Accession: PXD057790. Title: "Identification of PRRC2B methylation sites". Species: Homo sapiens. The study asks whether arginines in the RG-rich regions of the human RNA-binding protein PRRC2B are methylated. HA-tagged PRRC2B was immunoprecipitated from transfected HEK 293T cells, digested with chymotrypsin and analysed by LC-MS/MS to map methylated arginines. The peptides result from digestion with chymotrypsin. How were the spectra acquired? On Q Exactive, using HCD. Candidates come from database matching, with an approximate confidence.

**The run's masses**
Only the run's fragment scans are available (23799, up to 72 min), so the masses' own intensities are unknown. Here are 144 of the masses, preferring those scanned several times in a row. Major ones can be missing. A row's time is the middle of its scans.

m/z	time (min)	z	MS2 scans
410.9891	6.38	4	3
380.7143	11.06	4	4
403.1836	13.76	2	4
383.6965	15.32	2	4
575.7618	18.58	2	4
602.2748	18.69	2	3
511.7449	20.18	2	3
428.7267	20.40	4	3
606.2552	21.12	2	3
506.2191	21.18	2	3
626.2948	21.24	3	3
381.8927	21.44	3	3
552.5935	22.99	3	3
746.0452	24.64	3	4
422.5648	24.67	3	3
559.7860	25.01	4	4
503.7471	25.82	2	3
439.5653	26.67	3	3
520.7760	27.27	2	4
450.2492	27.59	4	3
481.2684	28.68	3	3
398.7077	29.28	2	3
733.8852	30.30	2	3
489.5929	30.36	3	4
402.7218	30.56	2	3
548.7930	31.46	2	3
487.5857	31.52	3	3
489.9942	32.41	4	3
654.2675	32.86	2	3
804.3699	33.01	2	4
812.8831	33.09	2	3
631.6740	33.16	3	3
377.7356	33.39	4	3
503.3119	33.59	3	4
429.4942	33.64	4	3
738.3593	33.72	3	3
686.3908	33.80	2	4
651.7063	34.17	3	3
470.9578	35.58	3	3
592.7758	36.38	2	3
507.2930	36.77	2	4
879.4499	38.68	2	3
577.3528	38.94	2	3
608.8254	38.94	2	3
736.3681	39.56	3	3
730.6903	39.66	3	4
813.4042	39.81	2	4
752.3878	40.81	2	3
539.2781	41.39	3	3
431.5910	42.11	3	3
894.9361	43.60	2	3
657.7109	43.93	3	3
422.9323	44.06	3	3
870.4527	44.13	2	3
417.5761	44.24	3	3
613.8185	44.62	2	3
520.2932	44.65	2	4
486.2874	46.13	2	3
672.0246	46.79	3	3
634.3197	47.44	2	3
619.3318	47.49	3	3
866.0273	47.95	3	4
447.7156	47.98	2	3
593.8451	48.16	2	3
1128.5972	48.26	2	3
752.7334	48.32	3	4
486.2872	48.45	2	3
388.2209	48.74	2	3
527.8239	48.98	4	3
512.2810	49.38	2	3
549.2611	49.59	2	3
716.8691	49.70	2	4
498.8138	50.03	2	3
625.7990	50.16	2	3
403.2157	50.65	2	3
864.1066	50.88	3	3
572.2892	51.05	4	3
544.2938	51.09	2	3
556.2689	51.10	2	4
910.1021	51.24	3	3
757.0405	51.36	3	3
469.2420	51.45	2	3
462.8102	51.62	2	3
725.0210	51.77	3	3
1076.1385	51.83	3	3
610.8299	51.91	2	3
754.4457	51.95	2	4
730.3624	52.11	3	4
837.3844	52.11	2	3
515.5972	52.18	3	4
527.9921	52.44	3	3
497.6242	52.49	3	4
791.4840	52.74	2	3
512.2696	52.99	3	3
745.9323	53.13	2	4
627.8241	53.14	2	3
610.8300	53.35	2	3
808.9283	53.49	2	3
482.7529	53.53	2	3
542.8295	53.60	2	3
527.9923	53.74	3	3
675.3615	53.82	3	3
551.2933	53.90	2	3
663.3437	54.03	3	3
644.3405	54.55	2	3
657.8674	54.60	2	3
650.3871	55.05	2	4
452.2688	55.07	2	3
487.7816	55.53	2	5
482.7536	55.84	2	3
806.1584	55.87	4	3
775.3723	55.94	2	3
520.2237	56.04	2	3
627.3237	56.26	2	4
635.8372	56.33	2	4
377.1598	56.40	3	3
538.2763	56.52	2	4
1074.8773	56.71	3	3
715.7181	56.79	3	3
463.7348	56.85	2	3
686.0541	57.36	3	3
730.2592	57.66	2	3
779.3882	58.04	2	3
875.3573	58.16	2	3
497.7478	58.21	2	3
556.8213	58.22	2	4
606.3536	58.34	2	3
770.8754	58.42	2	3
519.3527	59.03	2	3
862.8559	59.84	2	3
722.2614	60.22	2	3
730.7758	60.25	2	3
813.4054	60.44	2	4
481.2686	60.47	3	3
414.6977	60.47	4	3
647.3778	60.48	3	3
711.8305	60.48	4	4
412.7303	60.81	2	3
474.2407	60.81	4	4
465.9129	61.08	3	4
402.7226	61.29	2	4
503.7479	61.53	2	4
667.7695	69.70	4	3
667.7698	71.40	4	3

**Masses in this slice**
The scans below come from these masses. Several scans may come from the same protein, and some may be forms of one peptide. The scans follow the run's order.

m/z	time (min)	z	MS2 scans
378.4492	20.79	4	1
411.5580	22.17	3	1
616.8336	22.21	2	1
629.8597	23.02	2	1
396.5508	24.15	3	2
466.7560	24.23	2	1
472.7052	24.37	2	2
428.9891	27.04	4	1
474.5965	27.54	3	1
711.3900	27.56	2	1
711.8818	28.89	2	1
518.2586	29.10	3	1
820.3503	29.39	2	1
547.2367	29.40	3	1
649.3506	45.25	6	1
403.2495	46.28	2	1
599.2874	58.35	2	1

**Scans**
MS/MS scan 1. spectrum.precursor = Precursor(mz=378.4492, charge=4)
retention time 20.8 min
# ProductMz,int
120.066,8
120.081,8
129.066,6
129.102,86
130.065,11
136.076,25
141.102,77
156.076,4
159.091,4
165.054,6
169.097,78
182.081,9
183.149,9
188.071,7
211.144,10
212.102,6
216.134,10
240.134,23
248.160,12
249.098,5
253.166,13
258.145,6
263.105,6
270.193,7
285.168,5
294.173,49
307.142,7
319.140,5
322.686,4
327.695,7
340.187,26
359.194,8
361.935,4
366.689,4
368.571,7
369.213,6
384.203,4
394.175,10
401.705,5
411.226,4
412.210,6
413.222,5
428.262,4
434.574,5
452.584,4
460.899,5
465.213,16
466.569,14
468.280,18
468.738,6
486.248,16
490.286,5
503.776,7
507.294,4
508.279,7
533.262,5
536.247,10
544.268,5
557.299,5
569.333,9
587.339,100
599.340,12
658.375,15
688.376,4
Likeliest peptide: LRASEEHLKQHY
Posterior probability: 0.90
Assigned peaks: 136.076 [immonium Y], 182.081 [y1], 253.166 [b2-NH3], 270.193 [b2], 319.140 [y2], 412.210 [b7++], 413.222 [y6++], 428.262 [b4], 466.569 [y11+++], 468.738 [y7-H2O++], 533.262 [y8-H2O++], 557.299 [b5], 688.376 [y5]

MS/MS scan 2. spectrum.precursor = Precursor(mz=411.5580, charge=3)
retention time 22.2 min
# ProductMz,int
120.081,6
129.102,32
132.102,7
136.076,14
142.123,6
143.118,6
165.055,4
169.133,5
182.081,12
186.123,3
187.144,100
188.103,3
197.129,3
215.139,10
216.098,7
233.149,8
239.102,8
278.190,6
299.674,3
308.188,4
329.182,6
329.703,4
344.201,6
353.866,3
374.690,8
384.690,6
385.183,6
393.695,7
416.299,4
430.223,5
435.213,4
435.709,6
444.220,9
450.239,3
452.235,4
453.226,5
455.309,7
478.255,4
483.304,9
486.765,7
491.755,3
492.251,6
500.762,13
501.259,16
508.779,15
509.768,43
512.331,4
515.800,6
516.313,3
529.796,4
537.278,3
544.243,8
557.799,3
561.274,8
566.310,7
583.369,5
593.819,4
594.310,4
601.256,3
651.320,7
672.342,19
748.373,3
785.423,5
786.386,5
Likeliest peptide: TISRDNAKNTL
Posterior probability: 0.90
Assigned peaks: 132.102 [y1], 187.144 [a2], 188.103 [int NT-CO], 197.129 [b2-H2O], 215.139 [b2], 216.098 [int NT], 233.149 [y2], 329.182 [y3-H2O], 491.755 [b9-H2O++], 492.251 [b9-NH3++], 500.762 [b9++], 501.259 [y9-NH3++], 509.768 [y9++], 557.799 [y10-NH3++], 566.310 [y10++]

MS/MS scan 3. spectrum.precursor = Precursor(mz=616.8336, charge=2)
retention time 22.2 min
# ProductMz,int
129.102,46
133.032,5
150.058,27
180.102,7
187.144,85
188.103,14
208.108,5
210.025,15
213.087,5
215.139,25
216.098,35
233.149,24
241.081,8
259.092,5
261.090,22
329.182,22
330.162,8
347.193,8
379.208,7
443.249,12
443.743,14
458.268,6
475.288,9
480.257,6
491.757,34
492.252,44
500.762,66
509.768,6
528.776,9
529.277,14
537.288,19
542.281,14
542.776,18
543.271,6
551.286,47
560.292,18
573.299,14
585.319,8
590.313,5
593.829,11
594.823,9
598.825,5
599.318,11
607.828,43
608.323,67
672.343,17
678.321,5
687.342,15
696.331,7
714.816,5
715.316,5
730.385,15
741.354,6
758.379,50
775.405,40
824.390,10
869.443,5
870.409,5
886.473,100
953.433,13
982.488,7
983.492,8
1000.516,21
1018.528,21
Same neutral mass as scan 2, at another charge and at about the same time. Shared peaks include that scan's b2, b9++, y2 and y9++.
Likeliest peptide: TISRDNAKNTL
Posterior probability: 0.99
Assigned peaks: 187.144 [a2], 188.103 [int NT-CO], 215.139 [b2], 216.098 [int NT], 233.149 [y2], 329.182 [y3-H2O], 330.162 [y3-NH3], 347.193 [y3], 443.743 [b8++], 458.268 [b4], 475.288 [y4], 491.757 [b9-H2O++], 492.252 [b9-NH3++], 500.762 [b9++], 509.768 [y9++], 542.281 [b10-H2O++], 542.776 [b10-NH3++], 551.286 [b10++], 573.299 [b5], 607.828 [p-H2O++], 608.323 [p-NH3++], 687.342 [b6], 730.385 [a7], 741.354 [b7-NH3], 758.379 [b7], 869.443 [b8-NH3], 886.473 [b8], 983.492 [b9-NH3], 1000.516 [b9], 1018.528 [y9]

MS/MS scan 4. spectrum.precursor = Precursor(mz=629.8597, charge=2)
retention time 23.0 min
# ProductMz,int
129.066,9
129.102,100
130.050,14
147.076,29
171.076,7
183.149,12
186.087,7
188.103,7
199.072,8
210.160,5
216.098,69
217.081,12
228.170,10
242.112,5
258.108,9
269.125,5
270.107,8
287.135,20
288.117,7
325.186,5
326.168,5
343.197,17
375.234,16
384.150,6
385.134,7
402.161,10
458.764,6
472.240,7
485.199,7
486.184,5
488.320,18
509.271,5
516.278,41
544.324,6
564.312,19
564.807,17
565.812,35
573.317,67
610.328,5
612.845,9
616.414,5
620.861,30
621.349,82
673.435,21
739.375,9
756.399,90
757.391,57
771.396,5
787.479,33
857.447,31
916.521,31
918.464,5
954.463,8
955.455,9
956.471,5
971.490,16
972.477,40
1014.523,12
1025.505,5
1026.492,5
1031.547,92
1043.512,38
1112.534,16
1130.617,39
Likeliest peptide: KVDENGKISRL
Posterior probability: 0.99
Assigned peaks: 210.160 [b2-H2O], 228.170 [b2], 325.186 [b3-H2O], 326.168 [b3-NH3], 343.197 [b3], 375.234 [y3], 458.764 [y8++], 472.240 [b4], 488.320 [y4], 516.278 [y9++], 564.312 [b10++], 565.812 [y10++], 616.414 [y5], 621.349 [p-NH3++], 673.435 [y6], 771.396 [b7], 787.479 [y7], 916.521 [y8], 1014.523 [y9-NH3], 1031.547 [y9], 1130.617 [y10]

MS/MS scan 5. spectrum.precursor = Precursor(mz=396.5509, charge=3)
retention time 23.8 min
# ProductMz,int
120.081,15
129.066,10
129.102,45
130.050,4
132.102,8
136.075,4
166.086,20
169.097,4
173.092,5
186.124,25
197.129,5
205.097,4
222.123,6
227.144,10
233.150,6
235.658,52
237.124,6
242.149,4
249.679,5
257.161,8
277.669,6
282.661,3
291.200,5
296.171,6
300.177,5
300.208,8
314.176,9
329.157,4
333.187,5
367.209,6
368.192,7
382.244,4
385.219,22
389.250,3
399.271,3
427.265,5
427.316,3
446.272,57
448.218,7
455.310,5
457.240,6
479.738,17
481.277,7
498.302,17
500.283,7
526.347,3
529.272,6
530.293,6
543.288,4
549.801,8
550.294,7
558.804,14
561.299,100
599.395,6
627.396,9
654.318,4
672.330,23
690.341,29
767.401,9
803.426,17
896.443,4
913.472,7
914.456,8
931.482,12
Likeliest peptide: AGKQLEDGRTL
Posterior probability: 0.99
Assigned peaks: 120.081 [b3-H2O++], 129.066 [b2], 132.102 [y1], 186.124 [y3-H2O++], 233.150 [y2], 242.149 [int QL], 257.161 [b3], 314.176 [b6++], 329.157 [int DGR], 367.209 [b4-H2O], 368.192 [b4-NH3], 385.219 [b4], 389.250 [y3], 427.265 [int GKQL], 446.272 [y4], 457.240 [y8-H2O++], 481.277 [b5-NH3], 498.302 [b5], 530.293 [y9++], 543.288 [y5-H2O], 549.801 [y10-H2O++], 550.294 [y10-NH3++], 558.804 [y10++], 561.299 [y5], 672.330 [y6-H2O], 690.341 [y6], 803.426 [y7], 913.472 [y8-H2O], 914.456 [y8-NH3], 931.482 [y8]

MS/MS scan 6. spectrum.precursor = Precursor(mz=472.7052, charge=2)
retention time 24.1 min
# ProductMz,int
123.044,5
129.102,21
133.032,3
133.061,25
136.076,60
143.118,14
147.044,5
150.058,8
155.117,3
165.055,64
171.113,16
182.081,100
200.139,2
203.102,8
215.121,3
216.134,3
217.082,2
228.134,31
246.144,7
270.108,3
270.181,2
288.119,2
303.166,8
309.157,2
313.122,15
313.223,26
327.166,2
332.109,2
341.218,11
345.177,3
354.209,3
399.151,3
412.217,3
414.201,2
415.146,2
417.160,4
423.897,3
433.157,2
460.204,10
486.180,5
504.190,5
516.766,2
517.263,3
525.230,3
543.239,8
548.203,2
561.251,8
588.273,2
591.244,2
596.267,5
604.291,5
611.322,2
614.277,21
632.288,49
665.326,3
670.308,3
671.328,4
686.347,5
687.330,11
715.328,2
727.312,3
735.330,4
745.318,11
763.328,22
Likeliest peptide: KSEDTAMY
Posterior probability: 0.95
Assigned peaks: 136.076 [immonium Y], 182.081 [y1], 216.134 [b2], 217.082 [int SE], 270.108 [int DTA-H2O], 288.119 [int DTA], 313.122 [y2], 327.166 [b3-H2O], 332.109 [int SED], 345.177 [b3], 417.160 [int EDTA], 433.157 [int SEDT], 460.204 [b4], 543.239 [b5-H2O], 561.251 [b5], 604.291 [a6], 614.277 [b6-H2O], 632.288 [b6], 735.330 [a7], 745.318 [b7-H2O], 763.328 [b7]

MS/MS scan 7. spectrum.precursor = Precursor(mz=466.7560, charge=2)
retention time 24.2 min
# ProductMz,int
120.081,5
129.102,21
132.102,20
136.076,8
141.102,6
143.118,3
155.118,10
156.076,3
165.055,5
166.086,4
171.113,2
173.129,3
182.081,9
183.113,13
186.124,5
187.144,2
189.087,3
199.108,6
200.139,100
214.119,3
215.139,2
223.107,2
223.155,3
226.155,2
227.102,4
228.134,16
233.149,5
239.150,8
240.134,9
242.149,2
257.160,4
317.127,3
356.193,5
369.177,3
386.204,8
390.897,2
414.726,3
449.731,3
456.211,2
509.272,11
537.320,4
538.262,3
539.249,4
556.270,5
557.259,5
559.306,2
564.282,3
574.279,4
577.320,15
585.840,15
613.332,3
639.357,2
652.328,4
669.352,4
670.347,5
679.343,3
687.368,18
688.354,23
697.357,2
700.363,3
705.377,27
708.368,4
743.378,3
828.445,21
Likeliest peptide: NIQKESTL
Posterior probability: 0.99
Assigned peaks: 132.102 [y1], 189.087 [int ST], 200.139 [a2], 215.139 [y2-H2O], 228.134 [b2], 233.149 [y2], 242.149 [int IQ], 257.160 [int QK], 356.193 [b3], 386.204 [int QKE], 559.306 [y5-H2O], 577.320 [y5], 613.332 [b5], 687.368 [y6-H2O], 688.354 [y6-NH3], 700.363 [b6], 705.377 [y6]

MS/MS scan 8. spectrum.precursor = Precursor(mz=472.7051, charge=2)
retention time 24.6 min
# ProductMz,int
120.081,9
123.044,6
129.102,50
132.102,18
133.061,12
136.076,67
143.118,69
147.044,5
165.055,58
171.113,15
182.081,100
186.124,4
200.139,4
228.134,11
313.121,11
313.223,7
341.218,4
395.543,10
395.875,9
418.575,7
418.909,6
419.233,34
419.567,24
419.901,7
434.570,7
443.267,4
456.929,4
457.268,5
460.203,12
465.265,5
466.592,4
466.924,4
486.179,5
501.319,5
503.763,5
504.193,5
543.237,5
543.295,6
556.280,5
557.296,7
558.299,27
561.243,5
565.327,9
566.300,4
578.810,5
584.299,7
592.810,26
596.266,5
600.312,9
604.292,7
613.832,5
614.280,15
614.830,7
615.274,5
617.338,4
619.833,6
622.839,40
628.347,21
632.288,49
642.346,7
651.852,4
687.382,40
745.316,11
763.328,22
Same precursor as scan 6 and at about the same time. Recurring here: scan 6's b4, b6, b7, y1 and y2.
Likeliest peptide: KSEDTAMY
Posterior probability: 0.99
Assigned peaks: 136.076 [immonium Y], 182.081 [y1], 313.121 [y2], 460.203 [b4], 543.237 [b5-H2O], 604.292 [a6], 614.280 [b6-H2O], 632.288 [b6], 745.316 [b7-H2O], 763.328 [b7]

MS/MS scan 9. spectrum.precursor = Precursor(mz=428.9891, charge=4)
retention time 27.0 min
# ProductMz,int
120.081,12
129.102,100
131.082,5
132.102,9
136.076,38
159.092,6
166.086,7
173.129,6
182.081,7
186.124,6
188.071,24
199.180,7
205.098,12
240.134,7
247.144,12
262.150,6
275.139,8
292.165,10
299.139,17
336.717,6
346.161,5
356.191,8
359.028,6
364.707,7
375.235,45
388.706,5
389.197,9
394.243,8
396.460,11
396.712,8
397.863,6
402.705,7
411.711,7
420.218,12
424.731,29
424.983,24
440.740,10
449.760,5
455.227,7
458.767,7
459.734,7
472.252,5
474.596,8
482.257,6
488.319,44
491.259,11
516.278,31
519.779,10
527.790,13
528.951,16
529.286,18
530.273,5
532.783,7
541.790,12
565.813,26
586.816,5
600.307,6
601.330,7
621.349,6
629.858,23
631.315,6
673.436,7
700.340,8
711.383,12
Compared with scan 4, this peptide measures about 454.22 Da heavier. Shared peaks include that scan's y3, y4, y6, y8++, y9++ and y10++.
Likeliest peptide: KYYKVDENGKISRL
Posterior probability: 0.99
Assigned peaks: 132.102 [y1], 136.076 [immonium Y], 186.124 [int GK], 275.139 [b2-NH3], 292.165 [b2], 375.235 [y3], 394.243 [y7++], 424.731 [p-NH3++++], 424.983 [p-NH3++++ isotope], 449.760 [y8-H2O++], 455.227 [b3], 458.767 [y8++], 474.596 [y12+++], 488.319 [y4], 516.278 [y9++], 528.951 [y13+++], 529.286 [y13+++ isotope], 565.813 [y10++], 621.349 [y11-NH3++], 629.858 [y11++], 673.436 [y6]

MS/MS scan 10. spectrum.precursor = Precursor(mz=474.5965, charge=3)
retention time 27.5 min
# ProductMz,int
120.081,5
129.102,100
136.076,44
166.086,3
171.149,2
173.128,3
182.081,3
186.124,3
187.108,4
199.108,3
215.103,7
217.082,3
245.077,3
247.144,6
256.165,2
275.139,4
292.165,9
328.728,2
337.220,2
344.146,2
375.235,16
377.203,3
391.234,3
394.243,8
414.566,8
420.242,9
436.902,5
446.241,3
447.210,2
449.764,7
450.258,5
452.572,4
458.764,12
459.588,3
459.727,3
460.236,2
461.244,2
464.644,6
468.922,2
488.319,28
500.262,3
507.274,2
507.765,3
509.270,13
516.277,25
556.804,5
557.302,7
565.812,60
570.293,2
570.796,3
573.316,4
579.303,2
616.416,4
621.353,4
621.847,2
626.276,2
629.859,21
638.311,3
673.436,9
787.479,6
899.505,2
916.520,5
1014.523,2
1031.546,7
Compared with scan 4, the neutral mass is about 163.06 Da heavier. The peaks in common include scan 4's y5, y6, y7, y8, y8++, y9, y9++ and y10++. Shifted by that mass: that scan's b2 to 391.234 (b3 here).
Likeliest peptide: YKVDENGKISRL
Posterior probability: 0.99
Assigned peaks: 136.076 [immonium Y], 186.124 [int GK], 187.108 [int VD-CO], 215.103 [int VD], 217.082 [int DE-CO], 245.077 [int DE], 275.139 [b2-NH3], 292.165 [b2], 337.220 [y6++], 344.146 [int VDE], 375.235 [y3], 391.234 [b3], 394.243 [y7++], 420.242 [y11+++], 449.764 [y8-H2O++], 458.764 [y8++], 468.922 [p-NH3+++], 488.319 [y4], 507.274 [y9-H2O++], 507.765 [y9-NH3++], 516.277 [y9++], 556.804 [y10-H2O++], 557.302 [y10-NH3++], 565.812 [y10++], 616.416 [y5], 629.859 [y11++], 673.436 [y6], 787.479 [y7], 916.520 [y8], 1014.523 [y9-NH3], 1031.546 [y9]

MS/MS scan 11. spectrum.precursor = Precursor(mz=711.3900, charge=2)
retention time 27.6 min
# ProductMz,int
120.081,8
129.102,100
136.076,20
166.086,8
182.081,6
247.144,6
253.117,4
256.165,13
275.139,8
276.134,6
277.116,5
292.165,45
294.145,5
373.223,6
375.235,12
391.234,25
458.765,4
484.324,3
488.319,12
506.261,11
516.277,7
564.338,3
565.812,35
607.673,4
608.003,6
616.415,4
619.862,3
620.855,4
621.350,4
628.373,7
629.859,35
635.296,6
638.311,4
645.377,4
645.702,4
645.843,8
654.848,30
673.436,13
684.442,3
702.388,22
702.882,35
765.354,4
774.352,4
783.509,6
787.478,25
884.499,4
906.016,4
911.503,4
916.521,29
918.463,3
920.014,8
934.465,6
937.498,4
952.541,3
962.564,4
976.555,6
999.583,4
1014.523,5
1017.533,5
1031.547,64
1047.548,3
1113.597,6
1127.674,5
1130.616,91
The same neutral mass as scan 10, at another charge and at about the same time. Shared peaks include scan 10's y6, y7, y8, y8++, y9, y9++, y10++ and y11++.
Likeliest peptide: YKVDENGKISRL
Posterior probability: 0.99
Assigned peaks: 136.076 [immonium Y], 275.139 [b2-NH3], 292.165 [b2], 373.223 [b3-H2O], 375.235 [y3], 391.234 [b3], 458.765 [y8++], 488.319 [y4], 506.261 [b4], 516.277 [y9++], 565.812 [y10++], 616.415 [y5], 620.855 [y11-H2O++], 621.350 [y11-NH3++], 629.859 [y11++], 645.843 [b11++], 673.436 [y6], 702.388 [p-H2O++], 702.882 [p-NH3++], 787.478 [y7], 916.521 [y8], 934.465 [b8], 1014.523 [y9-NH3], 1031.547 [y9], 1047.548 [b9], 1113.597 [y10-NH3], 1130.616 [y10]
Probably mixed in: KNKITVVSEKQF (2+, m/z 710.91): 166.086 [y1], 294.145 [y2], 484.324 [b4], 638.311 [y5], 684.442 [b6], 783.509 [b7], 937.498 [y8], 999.583 [b9], 1127.674 [b10]

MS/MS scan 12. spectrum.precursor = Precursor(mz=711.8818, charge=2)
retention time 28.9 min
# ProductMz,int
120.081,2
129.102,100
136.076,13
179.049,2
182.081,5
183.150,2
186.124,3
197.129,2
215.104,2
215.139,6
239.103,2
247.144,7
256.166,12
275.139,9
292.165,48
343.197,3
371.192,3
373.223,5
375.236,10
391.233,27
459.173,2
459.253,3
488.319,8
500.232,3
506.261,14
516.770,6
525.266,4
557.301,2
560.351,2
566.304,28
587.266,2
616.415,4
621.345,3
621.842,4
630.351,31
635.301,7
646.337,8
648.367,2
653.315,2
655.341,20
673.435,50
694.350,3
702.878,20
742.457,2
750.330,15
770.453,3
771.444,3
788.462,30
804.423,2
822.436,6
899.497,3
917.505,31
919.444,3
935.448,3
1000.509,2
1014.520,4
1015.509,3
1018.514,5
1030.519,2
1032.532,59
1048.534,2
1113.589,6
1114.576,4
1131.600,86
Relative to scan 10, the neutral mass is about 0.98 Da heavier. Shared peaks include scan 10's b2, b3, y3, y4, y5 and y6. Shifted by that mass, divided by the ion's charge: scan 10's y7 to 788.462, y8 to 917.505, y8++ to 459.253, y9 to 1032.532, y9++ to 516.770.
Likeliest peptide: YKVDEN(deam)GKISRL
Posterior probability: 0.99
Assigned peaks: 136.076 [immonium Y], 186.124 [int GK], 215.104 [int VD], 275.139 [b2-NH3], 292.165 [b2], 343.197 [int KVD], 373.223 [b3-H2O], 375.236 [y3], 391.233 [b3], 459.173 [int VDEN(deam)], 459.253 [y8++], 488.319 [y4], 506.261 [b4], 516.770 [y9++], 557.301 [y10-H2O++], 566.304 [y10++], 616.415 [y5], 621.345 [y11-H2O++], 621.842 [y11-NH3++], 630.351 [y11++], 635.301 [b5], 646.337 [b11++], 673.435 [y6], 702.878 [p-H2O++], 750.330 [b6], 770.453 [y7-H2O], 788.462 [y7], 899.497 [y8-H2O], 917.505 [y8], 935.448 [b8], 1014.520 [y9-H2O], 1015.509 [y9-NH3], 1030.519 [b9-H2O], 1032.532 [y9], 1048.534 [b9], 1113.589 [y10-H2O], 1114.576 [y10-NH3], 1131.600 [y10]

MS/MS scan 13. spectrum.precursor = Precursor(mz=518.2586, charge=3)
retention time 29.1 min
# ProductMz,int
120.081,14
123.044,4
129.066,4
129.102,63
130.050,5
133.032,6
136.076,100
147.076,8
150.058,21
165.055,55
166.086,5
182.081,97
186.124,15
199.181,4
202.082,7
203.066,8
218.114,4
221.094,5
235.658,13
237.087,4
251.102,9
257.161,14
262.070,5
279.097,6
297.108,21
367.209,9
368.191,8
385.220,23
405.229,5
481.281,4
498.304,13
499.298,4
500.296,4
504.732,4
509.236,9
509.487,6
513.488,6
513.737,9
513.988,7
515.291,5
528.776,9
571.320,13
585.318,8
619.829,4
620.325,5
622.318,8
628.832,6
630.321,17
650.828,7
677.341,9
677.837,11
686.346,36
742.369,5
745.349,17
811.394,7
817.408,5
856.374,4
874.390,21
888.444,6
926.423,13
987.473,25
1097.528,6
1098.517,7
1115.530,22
Compared with scan 5, the neutral mass is about 365.12 Da heavier. The peaks in common include that scan's b2, b3, b4 and b5. Moved by the same mass: scan 5's y4 to 811.394 (y7 here), y5 to 926.423 (y8 here).
Likeliest peptide: AGKQLEDGRTLSDY
Posterior probability: 0.99
Assigned peaks: 120.081 [b3-H2O++], 129.066 [b2], 136.076 [immonium Y], 182.081 [y1], 186.124 [int GK], 203.066 [int SD], 257.161 [b3], 279.097 [y2-H2O], 297.108 [y2], 367.209 [b4-H2O], 368.191 [b4-NH3], 385.220 [b4], 481.281 [b5-NH3], 498.304 [b5], 528.776 [b10++], 585.318 [b11++], 619.829 [b12-H2O++], 620.325 [b12-NH3++], 628.832 [b12++], 677.341 [b13-H2O++], 677.837 [b13-NH3++], 686.346 [b13++], 742.369 [b7], 811.394 [y7], 926.423 [y8]

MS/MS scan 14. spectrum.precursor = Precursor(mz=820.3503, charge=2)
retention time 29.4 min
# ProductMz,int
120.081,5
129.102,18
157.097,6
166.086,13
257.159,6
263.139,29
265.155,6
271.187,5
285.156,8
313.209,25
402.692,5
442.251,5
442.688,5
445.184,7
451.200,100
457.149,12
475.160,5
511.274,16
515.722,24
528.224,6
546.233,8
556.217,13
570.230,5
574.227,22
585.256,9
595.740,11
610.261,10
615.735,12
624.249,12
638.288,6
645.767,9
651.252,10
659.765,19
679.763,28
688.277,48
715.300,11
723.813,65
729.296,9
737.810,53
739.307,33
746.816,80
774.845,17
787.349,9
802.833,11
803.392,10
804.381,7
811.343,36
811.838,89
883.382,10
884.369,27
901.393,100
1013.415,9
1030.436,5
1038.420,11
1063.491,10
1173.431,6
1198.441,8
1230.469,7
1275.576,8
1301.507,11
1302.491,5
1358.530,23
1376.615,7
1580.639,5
Likeliest peptide: RREC(cam)PSDEC(cam)GAGVF
Posterior probability: 0.99
Assigned peaks: 120.081 [immonium F], 129.102 [int GV-CO], 157.097 [int GV], 166.086 [y1], 265.155 [y2], 285.156 [int GAGV], 313.209 [b2], 442.251 [b3], 442.688 [b7-NH3++], 451.200 [b7++], 515.722 [b8++], 585.256 [b4-NH3], 595.740 [b9++], 610.261 [y6], 615.735 [b10-NH3++], 624.249 [b10++], 651.252 [b11-NH3++], 659.765 [b11++], 679.763 [b12-NH3++], 688.277 [b12++], 729.296 [b13-NH3++], 737.810 [b13++], 739.307 [y7], 811.343 [p-H2O++], 811.838 [p-NH3++], 883.382 [b7-H2O], 884.369 [b7-NH3], 901.393 [b7], 1013.415 [b8-NH3], 1030.436 [b8], 1038.420 [y10], 1173.431 [b9-NH3], 1198.441 [y11], 1230.469 [b10-NH3], 1301.507 [b11-NH3], 1358.530 [b12-NH3]

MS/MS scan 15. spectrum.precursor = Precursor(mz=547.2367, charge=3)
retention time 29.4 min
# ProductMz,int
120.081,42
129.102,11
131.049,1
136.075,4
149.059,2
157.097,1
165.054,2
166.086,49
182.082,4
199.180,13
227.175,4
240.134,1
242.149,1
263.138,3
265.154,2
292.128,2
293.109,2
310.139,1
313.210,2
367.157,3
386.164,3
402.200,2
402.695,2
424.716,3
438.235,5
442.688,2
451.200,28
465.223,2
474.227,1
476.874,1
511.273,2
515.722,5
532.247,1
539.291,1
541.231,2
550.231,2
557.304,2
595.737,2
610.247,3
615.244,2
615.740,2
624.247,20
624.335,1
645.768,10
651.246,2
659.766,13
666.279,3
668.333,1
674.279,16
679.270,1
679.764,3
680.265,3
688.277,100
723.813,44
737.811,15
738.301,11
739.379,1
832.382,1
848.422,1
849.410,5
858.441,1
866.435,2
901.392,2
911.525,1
The same neutral mass as scan 14, in a different charge state and at about the same time. Recurring here: scan 14's b8++, b9++, b10++, b11++, b12++, b13++, y1 and y2.
Likeliest peptide: RREC(cam)PSDEC(cam)GAGVF
Posterior probability: 0.99
Assigned peaks: 120.081 [immonium F], 129.102 [int GV-CO], 157.097 [int GV], 166.086 [y1], 265.154 [y2], 313.210 [b2], 442.688 [b7-NH3++], 451.200 [b7++], 515.722 [b8++], 541.231 [p-H2O+++], 595.737 [b9++], 615.244 [b10-H2O++], 615.740 [b10-NH3++], 624.247 [b10++], 651.246 [b11-NH3++], 659.766 [b11++], 679.270 [b12-H2O++], 679.764 [b12-NH3++], 680.265 [b12-NH3++ isotope], 688.277 [b12++], 737.811 [b13++], 901.392 [b7]
Probably mixed in: LLQNSVKQY (2+, m/z 546.81): 182.082 [y1], 227.175 [b2], 310.139 [y2], 438.235 [y3], 624.335 [y5], 866.435 [y7], 911.525 [b8]

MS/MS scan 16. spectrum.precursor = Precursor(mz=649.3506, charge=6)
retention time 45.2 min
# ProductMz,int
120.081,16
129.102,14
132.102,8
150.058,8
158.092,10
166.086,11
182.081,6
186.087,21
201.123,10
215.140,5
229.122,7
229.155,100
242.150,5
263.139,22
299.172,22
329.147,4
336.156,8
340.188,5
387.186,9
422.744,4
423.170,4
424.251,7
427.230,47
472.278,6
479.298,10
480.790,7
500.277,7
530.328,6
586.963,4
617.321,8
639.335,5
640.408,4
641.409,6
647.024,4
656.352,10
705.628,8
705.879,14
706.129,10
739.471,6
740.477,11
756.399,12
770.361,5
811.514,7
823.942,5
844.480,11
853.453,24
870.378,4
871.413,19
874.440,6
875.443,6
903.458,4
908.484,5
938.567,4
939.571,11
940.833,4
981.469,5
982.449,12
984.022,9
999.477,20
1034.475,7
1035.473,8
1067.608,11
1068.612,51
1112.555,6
Likeliest peptide: TGKTITLEVEPSDTIENVKAKIQDKEGIPPDQQRL
Posterior probability: 0.60
Runners-up: another sequence or form - 0.40
Assigned peaks: 132.102 [y1], 242.150 [b5-H2O++], 422.744 [b8++], 427.230 [y7++], 472.278 [b9++], 756.399 [y6], 844.480 [b8], 853.453 [y7]
Probably mixed in: KILDAVVAQEPL (2+, m/z 648.38): 229.155 [y2], 640.408 [b6], 739.471 [b7], 938.567 [b9], 1067.608 [b10]

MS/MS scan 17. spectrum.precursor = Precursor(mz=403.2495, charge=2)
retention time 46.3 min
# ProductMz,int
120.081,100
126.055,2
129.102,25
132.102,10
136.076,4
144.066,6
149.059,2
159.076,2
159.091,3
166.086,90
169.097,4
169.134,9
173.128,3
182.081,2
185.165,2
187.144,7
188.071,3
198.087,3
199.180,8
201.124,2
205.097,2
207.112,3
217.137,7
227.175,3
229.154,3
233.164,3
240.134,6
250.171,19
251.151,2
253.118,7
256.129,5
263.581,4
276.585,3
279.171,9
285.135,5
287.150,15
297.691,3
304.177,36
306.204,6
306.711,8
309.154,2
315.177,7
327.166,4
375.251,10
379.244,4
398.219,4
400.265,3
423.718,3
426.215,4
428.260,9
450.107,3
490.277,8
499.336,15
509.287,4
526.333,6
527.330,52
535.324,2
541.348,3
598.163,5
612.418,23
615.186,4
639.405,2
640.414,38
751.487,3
Likeliest peptide: ASRIVLF
Posterior probability: 0.70
Runners-up: ARSLVLF - 0.10; another sequence or form - 0.20
The fragments do not clearly separate these candidates.
Assigned peaks, taking the likeliest candidate: 120.081 [immonium F], 159.076 [b2], 166.086 [y1], 279.171 [y2], 315.177 [b3], 400.265 [a4], 428.260 [b4], 499.336 [a5], 527.330 [b5], 612.418 [a6], 640.414 [b6]

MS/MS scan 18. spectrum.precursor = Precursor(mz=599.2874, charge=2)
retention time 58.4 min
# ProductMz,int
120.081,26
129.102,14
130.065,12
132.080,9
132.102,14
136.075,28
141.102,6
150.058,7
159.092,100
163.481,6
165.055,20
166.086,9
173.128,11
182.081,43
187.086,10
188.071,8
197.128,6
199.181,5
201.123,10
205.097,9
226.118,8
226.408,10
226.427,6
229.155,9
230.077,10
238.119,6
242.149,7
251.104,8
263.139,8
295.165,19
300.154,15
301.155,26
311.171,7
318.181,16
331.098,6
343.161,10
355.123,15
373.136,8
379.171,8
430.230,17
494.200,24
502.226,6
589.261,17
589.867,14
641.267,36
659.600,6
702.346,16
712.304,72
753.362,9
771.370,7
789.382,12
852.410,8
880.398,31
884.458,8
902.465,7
Likeliest peptide: (ac)-AQHDFAPAWL
Posterior probability: 0.95
Assigned peaks: 120.081 [immonium F], 132.102 [y1], 159.092 [immonium W], 318.181 [y2], 379.171 [b3], 494.200 [b4], 641.267 [b5], 712.304 [b6], 880.398 [b8]

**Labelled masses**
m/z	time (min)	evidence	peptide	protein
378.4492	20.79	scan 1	LRASEEHLKQHY	NME2 (or a close relative)
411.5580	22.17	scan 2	TISRDNAKNTL	-
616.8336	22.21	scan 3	TISRDNAKNTL	-
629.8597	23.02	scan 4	KVDENGKISRL	RPS27A
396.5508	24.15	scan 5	AGKQLEDGRTL	RPS27A (or a close relative)
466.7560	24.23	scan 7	NIQKESTL	RPS27A (or a close relative)
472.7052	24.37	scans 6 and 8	KSEDTAMY	-
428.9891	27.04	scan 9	KYYKVDENGKISRL	RPS27A
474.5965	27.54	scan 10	YKVDENGKISRL	RPS27A
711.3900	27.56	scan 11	YKVDENGKISRL	RPS27A
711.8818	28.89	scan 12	YKVDEN(deam)GKISRL	RPS27A
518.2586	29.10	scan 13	AGKQLEDGRTLSDY	RPS27A (or a close relative)
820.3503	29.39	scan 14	RREC(cam)PSDEC(cam)GAGVF	RPS27A
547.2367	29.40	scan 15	RREC(cam)PSDEC(cam)GAGVF	RPS27A
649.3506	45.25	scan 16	TGKTITLEVEPSDTIENVKAKIQDKEGIPPDQQRL (uncertain)	RPS27A (or a close relative), if the peptide is right
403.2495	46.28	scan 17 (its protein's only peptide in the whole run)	ASRIVLF (uncertain)	SFXN4, if the peptide is right (rests on one peptide)
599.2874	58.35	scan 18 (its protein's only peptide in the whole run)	(ac)-AQHDFAPAWL	GPBP1 (rests on one peptide)

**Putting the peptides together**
- Scans 4, 5, 7, 9, 10, 11, 12, 13, 14 and 15: 7 peptides of Ubiquitin-ribosomal protein eS31 fusion protein (RPS27A, P62979). These scans cover residues 46-67 and 104-131 of its 156 residues. 3 of the peptides could also come from a close relative. Scan 16 may belong here too.